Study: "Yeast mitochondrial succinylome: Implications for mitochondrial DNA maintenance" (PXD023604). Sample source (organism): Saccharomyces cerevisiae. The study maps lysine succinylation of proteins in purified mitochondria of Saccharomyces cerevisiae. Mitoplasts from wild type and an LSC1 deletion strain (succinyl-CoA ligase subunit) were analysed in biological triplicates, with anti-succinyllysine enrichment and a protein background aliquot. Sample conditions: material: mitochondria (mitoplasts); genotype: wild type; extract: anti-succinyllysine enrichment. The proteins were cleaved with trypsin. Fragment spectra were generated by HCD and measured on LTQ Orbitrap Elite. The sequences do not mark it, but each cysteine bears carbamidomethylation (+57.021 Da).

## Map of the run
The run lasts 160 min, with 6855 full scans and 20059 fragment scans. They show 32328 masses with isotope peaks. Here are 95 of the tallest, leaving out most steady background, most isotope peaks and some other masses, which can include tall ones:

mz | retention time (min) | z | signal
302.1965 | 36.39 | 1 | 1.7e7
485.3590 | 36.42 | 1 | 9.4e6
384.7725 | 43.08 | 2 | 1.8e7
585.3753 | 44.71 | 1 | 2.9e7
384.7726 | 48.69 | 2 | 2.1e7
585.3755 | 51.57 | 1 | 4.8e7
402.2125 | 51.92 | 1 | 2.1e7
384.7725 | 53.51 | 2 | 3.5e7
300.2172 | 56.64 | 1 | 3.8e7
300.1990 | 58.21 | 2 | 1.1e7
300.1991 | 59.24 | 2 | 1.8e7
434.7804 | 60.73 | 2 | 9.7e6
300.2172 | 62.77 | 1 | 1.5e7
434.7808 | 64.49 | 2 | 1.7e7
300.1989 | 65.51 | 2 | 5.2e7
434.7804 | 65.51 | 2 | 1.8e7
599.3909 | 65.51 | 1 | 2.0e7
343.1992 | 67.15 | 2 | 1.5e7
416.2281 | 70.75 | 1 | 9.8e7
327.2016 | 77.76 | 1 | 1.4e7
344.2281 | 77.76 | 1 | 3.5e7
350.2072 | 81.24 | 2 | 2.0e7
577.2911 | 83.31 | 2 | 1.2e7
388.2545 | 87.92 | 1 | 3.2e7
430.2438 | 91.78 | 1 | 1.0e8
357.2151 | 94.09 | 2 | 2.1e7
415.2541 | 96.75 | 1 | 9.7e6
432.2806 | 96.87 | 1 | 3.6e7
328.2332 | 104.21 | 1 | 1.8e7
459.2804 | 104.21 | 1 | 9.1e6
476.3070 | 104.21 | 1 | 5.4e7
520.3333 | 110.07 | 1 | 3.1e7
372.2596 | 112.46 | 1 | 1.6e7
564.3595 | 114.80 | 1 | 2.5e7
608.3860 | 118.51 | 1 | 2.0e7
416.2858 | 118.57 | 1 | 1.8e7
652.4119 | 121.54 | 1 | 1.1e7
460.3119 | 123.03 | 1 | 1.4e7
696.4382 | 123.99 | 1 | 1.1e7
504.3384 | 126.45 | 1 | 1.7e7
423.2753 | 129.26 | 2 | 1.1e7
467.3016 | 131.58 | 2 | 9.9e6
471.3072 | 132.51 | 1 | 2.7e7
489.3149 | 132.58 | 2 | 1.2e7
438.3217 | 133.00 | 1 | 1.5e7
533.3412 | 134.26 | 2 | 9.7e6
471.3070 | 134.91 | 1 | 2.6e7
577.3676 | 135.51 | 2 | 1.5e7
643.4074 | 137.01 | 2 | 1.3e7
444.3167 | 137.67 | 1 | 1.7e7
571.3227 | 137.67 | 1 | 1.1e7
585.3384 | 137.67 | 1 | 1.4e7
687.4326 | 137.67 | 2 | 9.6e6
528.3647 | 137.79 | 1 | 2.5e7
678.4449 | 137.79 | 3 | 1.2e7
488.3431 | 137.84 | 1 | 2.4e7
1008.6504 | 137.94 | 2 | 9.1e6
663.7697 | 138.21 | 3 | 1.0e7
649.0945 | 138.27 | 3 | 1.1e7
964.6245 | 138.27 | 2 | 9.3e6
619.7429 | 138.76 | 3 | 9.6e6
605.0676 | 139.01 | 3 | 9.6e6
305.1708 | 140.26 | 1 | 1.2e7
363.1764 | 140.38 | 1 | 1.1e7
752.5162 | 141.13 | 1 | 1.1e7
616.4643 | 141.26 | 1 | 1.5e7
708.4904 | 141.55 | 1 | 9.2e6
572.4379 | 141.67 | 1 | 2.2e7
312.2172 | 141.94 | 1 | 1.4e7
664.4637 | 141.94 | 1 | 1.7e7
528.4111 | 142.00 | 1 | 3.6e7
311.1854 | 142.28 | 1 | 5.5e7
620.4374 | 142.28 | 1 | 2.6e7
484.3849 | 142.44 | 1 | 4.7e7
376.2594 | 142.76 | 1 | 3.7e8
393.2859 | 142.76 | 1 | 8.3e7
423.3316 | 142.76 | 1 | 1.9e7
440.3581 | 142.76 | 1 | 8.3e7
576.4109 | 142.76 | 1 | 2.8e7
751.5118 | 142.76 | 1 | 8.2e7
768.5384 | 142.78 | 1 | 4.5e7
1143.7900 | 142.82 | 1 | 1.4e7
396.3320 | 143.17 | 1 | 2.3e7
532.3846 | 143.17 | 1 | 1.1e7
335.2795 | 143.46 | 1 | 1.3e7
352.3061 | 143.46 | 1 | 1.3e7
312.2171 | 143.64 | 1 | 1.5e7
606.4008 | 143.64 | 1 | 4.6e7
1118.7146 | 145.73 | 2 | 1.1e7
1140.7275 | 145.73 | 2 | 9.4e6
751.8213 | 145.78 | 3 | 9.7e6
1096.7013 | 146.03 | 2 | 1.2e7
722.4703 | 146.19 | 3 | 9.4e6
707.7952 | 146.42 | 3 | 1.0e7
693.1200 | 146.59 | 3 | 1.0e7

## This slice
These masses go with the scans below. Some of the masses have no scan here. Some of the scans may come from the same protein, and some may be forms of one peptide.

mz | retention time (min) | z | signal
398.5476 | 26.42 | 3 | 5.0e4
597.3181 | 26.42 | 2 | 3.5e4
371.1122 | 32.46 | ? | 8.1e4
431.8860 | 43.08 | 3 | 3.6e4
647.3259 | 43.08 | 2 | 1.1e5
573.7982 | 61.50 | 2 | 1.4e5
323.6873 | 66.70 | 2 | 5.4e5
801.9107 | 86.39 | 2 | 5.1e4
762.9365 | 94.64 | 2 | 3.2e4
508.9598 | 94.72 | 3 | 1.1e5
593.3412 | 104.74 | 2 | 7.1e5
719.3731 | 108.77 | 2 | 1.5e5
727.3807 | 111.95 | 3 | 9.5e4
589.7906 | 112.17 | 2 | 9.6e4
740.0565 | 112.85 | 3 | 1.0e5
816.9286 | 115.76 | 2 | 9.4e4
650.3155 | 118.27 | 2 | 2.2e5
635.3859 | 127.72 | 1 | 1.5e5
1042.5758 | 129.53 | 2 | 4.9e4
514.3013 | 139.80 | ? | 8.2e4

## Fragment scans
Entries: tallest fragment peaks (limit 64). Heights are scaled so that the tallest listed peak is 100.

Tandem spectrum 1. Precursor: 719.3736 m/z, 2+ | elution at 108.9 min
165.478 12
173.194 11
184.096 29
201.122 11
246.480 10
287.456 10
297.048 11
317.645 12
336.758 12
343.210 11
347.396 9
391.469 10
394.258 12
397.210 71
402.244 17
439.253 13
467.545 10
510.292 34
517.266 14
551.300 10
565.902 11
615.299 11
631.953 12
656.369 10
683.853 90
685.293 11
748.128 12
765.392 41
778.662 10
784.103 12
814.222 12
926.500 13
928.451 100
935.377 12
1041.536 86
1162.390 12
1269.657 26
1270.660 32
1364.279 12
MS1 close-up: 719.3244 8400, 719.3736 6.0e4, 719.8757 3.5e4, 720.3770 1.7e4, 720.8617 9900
Peaks accounted for: 928.451: y(7); 683.853: y(10)^2; 1041.536: y(8); 397.210: b(3); 765.392: y(6); 510.292: b(4); 1270.660: y(9)+i; 1269.657: y(9); 402.244: y(3); 517.266: y(4); 439.253: int PK(+100.02)I
Call: APK(+100.02)IYTFDQVR (almost certain, 99%)
Protein: Thiosulfate sulfurtransferase RDL2, mitochondrial (RDL2, Q08742)

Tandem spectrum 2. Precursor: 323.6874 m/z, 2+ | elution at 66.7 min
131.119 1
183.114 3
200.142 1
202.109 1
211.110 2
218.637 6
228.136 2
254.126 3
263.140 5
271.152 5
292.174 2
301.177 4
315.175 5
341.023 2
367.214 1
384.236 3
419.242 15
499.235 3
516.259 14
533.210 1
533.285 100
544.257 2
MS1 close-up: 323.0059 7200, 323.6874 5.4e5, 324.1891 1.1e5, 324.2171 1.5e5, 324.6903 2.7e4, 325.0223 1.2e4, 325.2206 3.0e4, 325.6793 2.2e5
Peaks accounted for: no ion series assigned
Call: unassigned

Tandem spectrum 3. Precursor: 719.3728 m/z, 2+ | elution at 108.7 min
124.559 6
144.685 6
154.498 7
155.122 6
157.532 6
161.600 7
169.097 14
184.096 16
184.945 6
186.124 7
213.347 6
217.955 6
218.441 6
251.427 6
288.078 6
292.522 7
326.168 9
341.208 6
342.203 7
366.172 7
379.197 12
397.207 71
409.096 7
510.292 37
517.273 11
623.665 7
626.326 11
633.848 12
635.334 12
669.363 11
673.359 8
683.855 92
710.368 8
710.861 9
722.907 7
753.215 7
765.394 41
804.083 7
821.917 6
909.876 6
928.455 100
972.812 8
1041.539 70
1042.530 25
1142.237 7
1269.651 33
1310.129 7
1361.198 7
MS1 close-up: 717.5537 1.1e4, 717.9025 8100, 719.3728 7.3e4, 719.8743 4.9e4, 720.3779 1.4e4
The same precursor as scan 1 and at about the same time. Shared peaks include that scan's b(3), b(4), y(4), y(6), y(7), y(8), y(9) and y(10)^2.
Peaks accounted for: 928.455: y(7); 683.855: y(10)^2; 397.207: b(3); 1041.539: y(8); 765.394: y(6); 510.292: b(4); 1269.651: y(9); 169.097: b(2); 635.334: y(9)^2; 379.197: b(3)-H2O; 517.273: y(4); 626.326: y(9)-H2O^2; 710.861: precursor-NH3^2; 710.368: precursor-H2O^2; 673.359: b(5); 342.203: int K(+100.02)I
Call: APK(+100.02)IYTFDQVR (almost certain, 99%)
Protein: Thiosulfate sulfurtransferase RDL2, mitochondrial (RDL2, Q08742)

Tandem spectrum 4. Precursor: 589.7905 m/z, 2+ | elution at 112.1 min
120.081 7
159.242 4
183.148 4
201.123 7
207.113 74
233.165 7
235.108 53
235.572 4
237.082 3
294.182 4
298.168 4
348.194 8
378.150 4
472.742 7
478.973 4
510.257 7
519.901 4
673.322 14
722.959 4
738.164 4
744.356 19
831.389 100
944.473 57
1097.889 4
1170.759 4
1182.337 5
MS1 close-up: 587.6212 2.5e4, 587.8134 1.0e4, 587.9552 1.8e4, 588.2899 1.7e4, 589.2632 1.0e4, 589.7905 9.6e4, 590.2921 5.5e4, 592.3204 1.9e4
Peaks accounted for: 831.389: y(7); 207.113: a(2); 944.473: y(8); 235.108: b(2); 744.356: y(6); 673.322: y(5); 348.194: b(3); 201.123: int IS; 120.081: F immonium; 510.257: y(4); 472.742: y(8)^2; 294.182: y(2)
Call: SFISAYSEFK (almost certain, 99%)
Protein: Mitochondrial acidic protein MAM33 (MAM33, P40513)

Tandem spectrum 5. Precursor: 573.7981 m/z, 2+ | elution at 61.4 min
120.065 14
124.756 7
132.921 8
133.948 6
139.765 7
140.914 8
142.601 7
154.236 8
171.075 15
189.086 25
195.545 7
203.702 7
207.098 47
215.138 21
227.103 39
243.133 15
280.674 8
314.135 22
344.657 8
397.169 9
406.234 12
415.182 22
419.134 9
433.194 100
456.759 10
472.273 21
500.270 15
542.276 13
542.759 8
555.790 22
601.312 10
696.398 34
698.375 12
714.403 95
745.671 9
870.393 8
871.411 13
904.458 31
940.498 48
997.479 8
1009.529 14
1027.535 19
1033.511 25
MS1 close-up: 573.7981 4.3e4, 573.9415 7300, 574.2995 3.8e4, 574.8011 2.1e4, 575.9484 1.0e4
Peaks accounted for: 433.194: y(4); 714.403: b(6); 940.498: b(8); 207.098: y(2); 227.103: int PE; 696.398: b(6)-H2O; 904.458: y(8); 189.086: y(2)-H2O; 1033.511: y(9); 314.135: int PES; 415.182: y(4)-H2O; 215.138: a(2); 472.273: a(4); 1027.535: b(9); 243.133: b(2); 500.270: b(4); 120.065: y(1); 1009.529: b(9)-H2O; 406.234: b(7)^2; 601.312: b(5)
Call: IEKETLPEST (almost certain, 99%)
Protein: Mitochondrial acidic protein MAM33 (MAM33, P40513)

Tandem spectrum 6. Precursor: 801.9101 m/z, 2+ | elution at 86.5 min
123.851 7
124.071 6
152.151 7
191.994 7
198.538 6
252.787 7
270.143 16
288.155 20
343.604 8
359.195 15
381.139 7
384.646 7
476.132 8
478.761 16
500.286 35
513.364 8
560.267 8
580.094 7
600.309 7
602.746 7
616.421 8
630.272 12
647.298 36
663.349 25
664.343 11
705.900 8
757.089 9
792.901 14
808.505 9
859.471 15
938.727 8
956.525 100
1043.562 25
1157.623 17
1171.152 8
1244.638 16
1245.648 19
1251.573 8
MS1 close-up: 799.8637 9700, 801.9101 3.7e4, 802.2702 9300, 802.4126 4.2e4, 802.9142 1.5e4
Peaks accounted for: 956.525: y(7); 647.298: b(7); 500.286: y(3); 1043.562: y(8); 663.349: y(4); 288.155: b(3); 1245.648: y(10)+i; 478.761: y(7)^2; 1244.638: y(10); 270.143: b(3)-H2O; 859.471: y(6); 359.195: b(4); 792.901: precursor-H2O^2; 630.272: b(7)-NH3; 560.267: b(6)
Call: SSLASNSPPVYPK(+100.02)R (almost certain, 99%)
Protein: Uncharacterized ABC transporter ATP-binding protein YDR061W (YDR061W, Q12298)

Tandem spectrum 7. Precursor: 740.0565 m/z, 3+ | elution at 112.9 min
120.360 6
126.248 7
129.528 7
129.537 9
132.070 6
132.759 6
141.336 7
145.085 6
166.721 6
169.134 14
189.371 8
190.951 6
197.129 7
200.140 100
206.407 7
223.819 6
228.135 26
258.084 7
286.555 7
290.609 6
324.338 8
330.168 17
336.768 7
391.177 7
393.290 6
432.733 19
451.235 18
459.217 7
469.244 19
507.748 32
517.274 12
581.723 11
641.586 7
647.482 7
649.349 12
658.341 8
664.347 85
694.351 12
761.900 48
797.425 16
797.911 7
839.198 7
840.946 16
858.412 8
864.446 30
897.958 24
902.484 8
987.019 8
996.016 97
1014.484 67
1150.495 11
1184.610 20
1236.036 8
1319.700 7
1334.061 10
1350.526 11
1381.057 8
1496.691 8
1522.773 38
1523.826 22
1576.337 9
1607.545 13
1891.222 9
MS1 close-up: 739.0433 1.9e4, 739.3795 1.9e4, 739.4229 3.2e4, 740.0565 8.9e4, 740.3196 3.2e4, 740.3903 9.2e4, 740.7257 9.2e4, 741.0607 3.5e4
Peaks accounted for: 200.140: a(2); 996.016: y(18)^2; 664.347: y(18)^3; 1014.484: y(7); 761.900: y(13)^2; 1522.773: y(13); 507.748: y(7)^2; 228.135: b(2); 897.958: y(16)^2; 1184.610: y(9); 469.244: int PVNSA; 797.425: y(14)^2; 840.946: y(15)^2; 169.134: int PV-CO; 649.349: y(10)^2; 987.019: y(18)-H2O^2; 459.217: y(6)^2; 197.129: int PV
Call: NIPVNSAPGALGLPEKEFHK(+100.02) (less likely, 25%); else NIPVNSAPGALGLPEK(+100.02)EFHK (less likely, 15%)
Localization is not certain.
Protein: Thiosulfate sulfurtransferase RDL2, mitochondrial (RDL2, Q08742), if the peptide is right

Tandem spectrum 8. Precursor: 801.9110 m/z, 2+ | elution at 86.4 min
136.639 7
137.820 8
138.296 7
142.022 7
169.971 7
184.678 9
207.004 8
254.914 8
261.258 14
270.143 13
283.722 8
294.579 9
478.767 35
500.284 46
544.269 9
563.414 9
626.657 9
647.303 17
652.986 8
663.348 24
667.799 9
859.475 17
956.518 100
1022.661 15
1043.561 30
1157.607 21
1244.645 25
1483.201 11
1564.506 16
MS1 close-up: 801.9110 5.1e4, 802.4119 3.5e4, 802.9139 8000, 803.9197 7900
The same precursor as scan 6 and at about the same time. Shared peaks include that scan's b(7), y(3), y(4), y(6), y(7), y(7)^2, y(8) and y(10).
Peaks accounted for: 956.518: y(7); 500.284: y(3); 478.767: y(7)^2; 1043.561: y(8); 1244.645: y(10); 663.348: y(4); 1157.607: y(9); 859.475: y(6); 647.303: b(7); 270.143: b(3)-H2O
Call: SSLASNSPPVYPK(+100.02)R (almost certain, 99%)
Protein: Uncharacterized ABC transporter ATP-binding protein YDR061W (YDR061W, Q12298)

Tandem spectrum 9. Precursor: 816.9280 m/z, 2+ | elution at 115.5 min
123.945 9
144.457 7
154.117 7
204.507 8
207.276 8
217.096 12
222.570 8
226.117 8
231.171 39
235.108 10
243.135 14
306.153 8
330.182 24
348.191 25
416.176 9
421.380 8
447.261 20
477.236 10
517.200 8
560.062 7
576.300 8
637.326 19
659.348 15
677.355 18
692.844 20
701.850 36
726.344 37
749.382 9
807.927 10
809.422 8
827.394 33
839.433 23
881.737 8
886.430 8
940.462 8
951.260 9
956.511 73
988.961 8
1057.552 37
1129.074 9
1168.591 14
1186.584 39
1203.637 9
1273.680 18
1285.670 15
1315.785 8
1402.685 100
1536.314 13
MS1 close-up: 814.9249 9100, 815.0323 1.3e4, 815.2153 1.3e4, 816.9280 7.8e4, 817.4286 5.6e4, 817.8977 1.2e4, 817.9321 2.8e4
Peaks accounted for: 1402.685: b(13); 956.511: y(9); 1186.584: y(11); 231.171: y(2); 1057.552: y(10); 701.850: b(13)^2; 348.191: b(3); 330.182: b(3)-H2O; 692.844: b(13)-H2O^2; 447.261: b(4); 637.326: b(12)^2; 677.355: b(6); 659.348: b(6)-H2O; 1285.670: y(12); 1168.591: y(11)-H2O; 243.135: int EI; 217.096: b(2)-H2O; 807.927: precursor-H2O^2; 235.108: b(2); 749.382: b(14)-H2O^2; 576.300: b(5)
Call: FSLVETPGKNEAEIV (almost certain, 99%)
Protein: Mitochondrial acidic protein MAM33 (MAM33, P40513)

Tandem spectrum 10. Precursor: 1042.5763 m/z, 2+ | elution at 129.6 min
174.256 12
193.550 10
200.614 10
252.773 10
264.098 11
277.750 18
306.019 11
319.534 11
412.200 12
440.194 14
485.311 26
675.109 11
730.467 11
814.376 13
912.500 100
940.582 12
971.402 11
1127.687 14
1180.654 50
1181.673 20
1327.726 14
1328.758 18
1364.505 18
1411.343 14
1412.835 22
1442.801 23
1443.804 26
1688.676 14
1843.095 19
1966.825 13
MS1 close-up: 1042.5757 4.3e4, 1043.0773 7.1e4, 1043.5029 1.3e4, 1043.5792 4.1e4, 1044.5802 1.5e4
Peaks accounted for: no ion series assigned
Call: unknown

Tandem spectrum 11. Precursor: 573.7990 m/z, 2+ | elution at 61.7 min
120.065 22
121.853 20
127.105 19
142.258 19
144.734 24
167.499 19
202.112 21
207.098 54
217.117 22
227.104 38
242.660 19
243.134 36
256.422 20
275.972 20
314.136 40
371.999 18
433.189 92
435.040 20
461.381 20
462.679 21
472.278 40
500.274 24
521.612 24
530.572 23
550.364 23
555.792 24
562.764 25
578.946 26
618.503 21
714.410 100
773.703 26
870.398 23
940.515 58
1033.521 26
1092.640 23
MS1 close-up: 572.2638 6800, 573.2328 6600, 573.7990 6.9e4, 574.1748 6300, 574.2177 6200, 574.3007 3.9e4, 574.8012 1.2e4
Same precursor as scan 5 and at about the same time. Recurring here: that scan's b(2), b(4), b(6), b(8), y(1), y(2), y(4) and y(9).
Peaks accounted for: 714.410: b(6); 433.189: y(4); 940.515: b(8); 207.098: y(2); 314.136: int PES; 472.278: a(4); 243.134: b(2); 1033.521: y(9); 500.274: b(4); 120.065: y(1)
Call: IEKETLPEST (almost certain, 99%)
Protein: Mitochondrial acidic protein MAM33 (MAM33, P40513)

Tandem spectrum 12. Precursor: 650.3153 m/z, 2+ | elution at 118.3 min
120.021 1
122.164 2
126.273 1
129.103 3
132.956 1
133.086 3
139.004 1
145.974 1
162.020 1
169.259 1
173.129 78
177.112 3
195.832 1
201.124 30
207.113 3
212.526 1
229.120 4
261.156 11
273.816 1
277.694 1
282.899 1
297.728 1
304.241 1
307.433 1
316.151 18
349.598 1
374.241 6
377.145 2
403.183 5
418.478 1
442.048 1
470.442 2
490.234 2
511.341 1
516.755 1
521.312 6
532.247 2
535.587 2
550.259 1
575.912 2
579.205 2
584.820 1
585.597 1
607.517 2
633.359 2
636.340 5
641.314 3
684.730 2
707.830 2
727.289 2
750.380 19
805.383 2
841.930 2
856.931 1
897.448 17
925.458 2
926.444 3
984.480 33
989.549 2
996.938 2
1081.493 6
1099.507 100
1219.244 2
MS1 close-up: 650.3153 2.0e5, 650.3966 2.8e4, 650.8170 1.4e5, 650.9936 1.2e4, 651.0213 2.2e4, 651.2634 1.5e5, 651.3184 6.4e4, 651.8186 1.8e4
Peaks accounted for: 1099.507: y(9); 173.129: a(2); 984.480: y(8); 201.124: b(2); 750.380: y(6); 316.151: b(3); 897.448: y(7); 261.156: y(2); 1081.493: y(9)-H2O; 374.241: y(3); 521.312: y(4); 636.340: y(5); 403.183: b(4); 229.120: int LD; 641.314: precursor-H2O^2; 129.103: y(1)-H2O; 490.234: int NDFL; 532.247: b(5)-H2O; 377.145: int FND
Call: SLDSFNDFLNK (almost certain, 99%)
Protein: Mitochondrial acidic protein MAM33 (MAM33, P40513)

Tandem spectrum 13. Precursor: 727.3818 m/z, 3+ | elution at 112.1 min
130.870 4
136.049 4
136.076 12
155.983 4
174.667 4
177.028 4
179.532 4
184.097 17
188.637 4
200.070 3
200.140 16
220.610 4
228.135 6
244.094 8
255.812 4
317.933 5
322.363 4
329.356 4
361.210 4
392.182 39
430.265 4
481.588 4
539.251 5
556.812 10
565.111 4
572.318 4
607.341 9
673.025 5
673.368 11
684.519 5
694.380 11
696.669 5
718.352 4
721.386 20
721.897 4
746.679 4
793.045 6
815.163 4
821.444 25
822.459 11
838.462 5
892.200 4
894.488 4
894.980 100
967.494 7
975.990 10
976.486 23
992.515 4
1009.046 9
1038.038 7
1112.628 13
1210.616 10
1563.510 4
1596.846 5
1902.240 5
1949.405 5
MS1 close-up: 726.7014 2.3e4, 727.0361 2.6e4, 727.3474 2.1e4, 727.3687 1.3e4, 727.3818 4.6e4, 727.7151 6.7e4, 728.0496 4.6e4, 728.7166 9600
Peaks accounted for: 894.980: y(16)^2; 392.182: b(2); 821.444: y(15)^2; 721.386: y(13)^2; 1112.628: y(10); 136.076: Y immonium; 556.812: y(10)^2; 1009.046: y(17)^2; 607.341: y(11)^2; 244.094: int NE; 967.494: b(7); 673.025: y(17)^3; 539.251: b(3)
Call: YK(+100.02)FSLVETPGKNEAEIVR (highly likely, 90%)
Protein: Mitochondrial acidic protein MAM33 (MAM33, P40513)

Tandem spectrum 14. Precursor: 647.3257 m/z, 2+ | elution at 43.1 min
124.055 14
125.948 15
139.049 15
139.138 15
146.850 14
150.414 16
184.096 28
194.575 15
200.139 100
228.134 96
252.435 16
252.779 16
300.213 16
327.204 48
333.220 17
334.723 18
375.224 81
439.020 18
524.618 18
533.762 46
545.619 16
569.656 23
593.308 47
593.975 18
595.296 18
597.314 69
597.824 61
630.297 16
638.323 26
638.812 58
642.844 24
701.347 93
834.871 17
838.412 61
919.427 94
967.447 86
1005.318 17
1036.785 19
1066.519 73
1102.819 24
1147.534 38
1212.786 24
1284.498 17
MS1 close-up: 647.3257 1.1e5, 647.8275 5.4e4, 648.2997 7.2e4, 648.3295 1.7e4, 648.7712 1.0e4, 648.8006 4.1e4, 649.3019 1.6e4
Peaks accounted for: 200.139: a(2); 228.134: b(2); 919.427: b(8); 701.347: y(5); 967.447: y(7); 375.224: y(2); 1066.519: y(8); 838.412: y(6); 638.812: precursor-NH3^2; 327.204: b(3); 593.308: b(5); 533.762: y(8)^2; 1147.534: b(9); 638.323: precursor-H2O^2
Call: NLVEHPNDK(+100.02)K (highly likely, 90%); else NLVEHPNDKK(+100.02) (less likely, 10%)
Localization is not certain.
Protein: Thiosulfate sulfurtransferase RDL2, mitochondrial (RDL2, Q08742)

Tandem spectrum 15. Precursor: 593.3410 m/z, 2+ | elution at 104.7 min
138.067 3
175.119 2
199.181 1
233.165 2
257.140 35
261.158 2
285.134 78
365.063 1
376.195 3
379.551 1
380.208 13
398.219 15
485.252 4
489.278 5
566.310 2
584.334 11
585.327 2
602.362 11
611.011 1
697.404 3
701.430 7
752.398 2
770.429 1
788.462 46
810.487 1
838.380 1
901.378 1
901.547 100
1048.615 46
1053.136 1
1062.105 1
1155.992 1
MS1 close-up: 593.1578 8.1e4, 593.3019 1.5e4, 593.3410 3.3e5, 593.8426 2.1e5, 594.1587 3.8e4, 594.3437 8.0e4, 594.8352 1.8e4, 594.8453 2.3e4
Peaks accounted for: 901.547: y(8); 285.134: b(2); 1048.615: y(9); 788.462: y(7); 257.140: a(2); 398.219: b(3); 380.208: b(3)-H2O; 584.334: precursor-H2O^2; 602.362: y(5); 701.430: y(6); 489.278: y(4); 485.252: b(4); 697.404: b(6); 376.195: y(3); 233.165: int FI-CO; 566.310: b(5)-H2O; 261.158: int FI; 175.119: y(1); 810.487: b(7)
Call: HFISVILNSR (almost certain, 99%)
Protein: Protein SDS24 (SDS24, P38314)

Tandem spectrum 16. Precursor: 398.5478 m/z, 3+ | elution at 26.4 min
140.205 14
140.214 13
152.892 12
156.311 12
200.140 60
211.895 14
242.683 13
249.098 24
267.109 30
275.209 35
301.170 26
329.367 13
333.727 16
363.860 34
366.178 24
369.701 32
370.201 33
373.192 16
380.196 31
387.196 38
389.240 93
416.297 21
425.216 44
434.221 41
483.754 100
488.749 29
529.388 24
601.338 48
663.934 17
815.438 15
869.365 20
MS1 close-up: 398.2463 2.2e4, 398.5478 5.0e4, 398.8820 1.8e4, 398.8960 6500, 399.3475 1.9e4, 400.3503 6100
Compared with scan 14, this peptide measures about 100.02 Da lighter. Shifted by that mass, divided by the ion's charge: that scan's y(2) to 275.209, y(5) to 601.338, y(8)^2 to 483.754.
Peaks accounted for: 483.754: y(8)^2; 200.140: a(2); 601.338: y(5); 425.216: y(7)-H2O^2; 434.221: y(7)^2; 275.209: y(2); 369.701: y(6)^2; 267.109: int EH; 301.170: y(5)^2; 366.178: int VEH; 249.098: int EH-H2O
Call: NLVEHPNDKK (almost certain, 99%)
Protein: Thiosulfate sulfurtransferase RDL2, mitochondrial (RDL2, Q08742)

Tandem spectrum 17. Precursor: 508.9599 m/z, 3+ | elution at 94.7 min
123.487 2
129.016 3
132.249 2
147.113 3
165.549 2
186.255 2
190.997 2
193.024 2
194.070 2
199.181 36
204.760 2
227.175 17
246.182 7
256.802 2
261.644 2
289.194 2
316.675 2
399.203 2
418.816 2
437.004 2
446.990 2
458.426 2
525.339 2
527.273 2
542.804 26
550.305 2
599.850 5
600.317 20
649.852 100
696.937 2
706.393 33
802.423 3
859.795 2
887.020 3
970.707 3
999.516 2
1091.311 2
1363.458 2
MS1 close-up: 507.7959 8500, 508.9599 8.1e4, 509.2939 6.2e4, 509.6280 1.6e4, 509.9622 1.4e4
Peaks accounted for: 649.852: y(10)^2; 199.181: a(2); 706.393: y(11)^2; 542.804: y(8)^2; 600.317: y(9)^2; 227.175: b(2); 246.182: y(2); 147.113: y(1)
Call: LLVDVREPK(+100.02)EVK (almost certain, 98%)
Protein: Thiosulfate sulfurtransferase RDL2, mitochondrial (RDL2, Q08742)

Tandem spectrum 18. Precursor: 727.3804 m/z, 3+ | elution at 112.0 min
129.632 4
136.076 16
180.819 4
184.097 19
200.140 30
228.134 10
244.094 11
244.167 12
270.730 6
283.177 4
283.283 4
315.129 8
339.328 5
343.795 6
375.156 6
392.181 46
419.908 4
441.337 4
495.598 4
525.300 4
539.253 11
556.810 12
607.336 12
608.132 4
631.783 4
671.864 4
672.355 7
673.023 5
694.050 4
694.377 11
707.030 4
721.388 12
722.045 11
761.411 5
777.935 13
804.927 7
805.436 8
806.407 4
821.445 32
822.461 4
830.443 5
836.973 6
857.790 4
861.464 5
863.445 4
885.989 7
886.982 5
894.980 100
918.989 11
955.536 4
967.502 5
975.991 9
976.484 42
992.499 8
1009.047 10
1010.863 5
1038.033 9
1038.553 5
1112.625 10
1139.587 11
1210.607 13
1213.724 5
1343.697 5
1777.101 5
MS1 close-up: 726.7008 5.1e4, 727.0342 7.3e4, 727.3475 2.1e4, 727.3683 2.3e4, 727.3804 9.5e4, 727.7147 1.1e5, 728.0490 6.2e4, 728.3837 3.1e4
Same precursor as scan 13 and at about the same time. Shared peaks include that scan's b(7), y(10), y(10)^2, y(11)^2, y(13)^2, y(15)^2, y(16)^2 and y(17)^2.
Peaks accounted for: 894.980: y(16)^2; 392.181: b(2); 821.445: y(15)^2; 136.076: Y immonium; 777.935: y(14)^2; 721.388: y(13)^2; 607.336: y(11)^2; 556.810: y(10)^2; 539.253: b(3); 244.094: int NE; 1009.047: y(17)^2; 1112.625: y(10); 885.989: y(16)-H2O^2; 375.156: b(2)-NH3; 830.443: y(7); 967.502: b(7); 283.177: int PGK; 671.864: y(12)^2
Call: YK(+100.02)FSLVETPGKNEAEIVR (almost certain, 99%)
Protein: Mitochondrial acidic protein MAM33 (MAM33, P40513)

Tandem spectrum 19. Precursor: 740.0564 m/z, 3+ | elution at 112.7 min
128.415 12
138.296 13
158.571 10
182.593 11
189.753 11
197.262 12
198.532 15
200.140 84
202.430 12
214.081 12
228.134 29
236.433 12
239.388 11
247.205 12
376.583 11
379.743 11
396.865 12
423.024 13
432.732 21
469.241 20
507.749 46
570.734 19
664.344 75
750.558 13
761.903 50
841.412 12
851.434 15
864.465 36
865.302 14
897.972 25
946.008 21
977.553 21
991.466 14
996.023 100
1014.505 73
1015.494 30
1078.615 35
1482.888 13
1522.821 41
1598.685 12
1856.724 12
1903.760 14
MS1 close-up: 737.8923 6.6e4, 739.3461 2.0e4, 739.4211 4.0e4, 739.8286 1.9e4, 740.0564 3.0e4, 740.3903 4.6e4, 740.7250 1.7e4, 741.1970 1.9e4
Peaks accounted for: 996.023: y(18)^2; 200.140: a(2); 1014.505: y(7); 761.903: y(13)^2; 507.749: y(7)^2; 1522.821: y(13); 228.134: b(2); 897.972: y(16)^2; 469.241: int PVNSA
Call: NIPVNSAPGALGLPEK(+100.02)EFHK (less likely, 25%); else NIPVNSAPGALGLPEKEFHK(+100.02) (less likely, 15%)
Localization is not certain.
Protein: Thiosulfate sulfurtransferase RDL2, mitochondrial (RDL2, Q08742), if the peptide is right

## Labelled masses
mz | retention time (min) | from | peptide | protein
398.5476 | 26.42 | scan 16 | NLVEHPNDKK | RDL2
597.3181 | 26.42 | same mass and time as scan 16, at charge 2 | NLVEHPNDKK | RDL2
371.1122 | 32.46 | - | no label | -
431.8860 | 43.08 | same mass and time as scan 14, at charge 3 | NLVEHPNDK(+100.02)K (site uncertain) | RDL2
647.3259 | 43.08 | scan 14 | NLVEHPNDK(+100.02)K (site uncertain) | RDL2
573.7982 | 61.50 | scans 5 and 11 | IEKETLPEST | MAM33
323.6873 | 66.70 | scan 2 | no label | -
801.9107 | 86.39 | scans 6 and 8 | SSLASNSPPVYPK(+100.02)R | YDR061W
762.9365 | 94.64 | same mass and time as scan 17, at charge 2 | LLVDVREPK(+100.02)EVK | RDL2
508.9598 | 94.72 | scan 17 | LLVDVREPK(+100.02)EVK | RDL2
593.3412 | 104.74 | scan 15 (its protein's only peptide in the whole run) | HFISVILNSR | SDS24 (rests on one peptide)
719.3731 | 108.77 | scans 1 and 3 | APK(+100.02)IYTFDQVR | RDL2
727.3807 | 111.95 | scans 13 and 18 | YK(+100.02)FSLVETPGKNEAEIVR | MAM33
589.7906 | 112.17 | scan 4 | SFISAYSEFK | MAM33
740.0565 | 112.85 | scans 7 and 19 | NIPVNSAPGALGLPEK(+100.02)EFHK (only a guess) | RDL2, if the peptide is right
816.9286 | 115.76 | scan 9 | FSLVETPGKNEAEIV | MAM33
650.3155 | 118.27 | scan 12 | SLDSFNDFLNK | MAM33
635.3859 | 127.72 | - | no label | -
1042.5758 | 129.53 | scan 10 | no label | -
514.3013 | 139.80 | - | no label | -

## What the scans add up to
- Scans 1, 3, 14, 16 and 17: 3 peptides of Thiosulfate sulfurtransferase RDL2, mitochondrial (RDL2, Q08742). These scans cover residues 29-61 of its 149 residues. Scans 7 and 19 may belong here too.
- Scans 4, 5, 9, 11, 12, 13 and 18: 5 peptides of Mitochondrial acidic protein MAM33 (MAM33, P40513). These scans cover residues 63-101 and 240-249 of its 266 residues.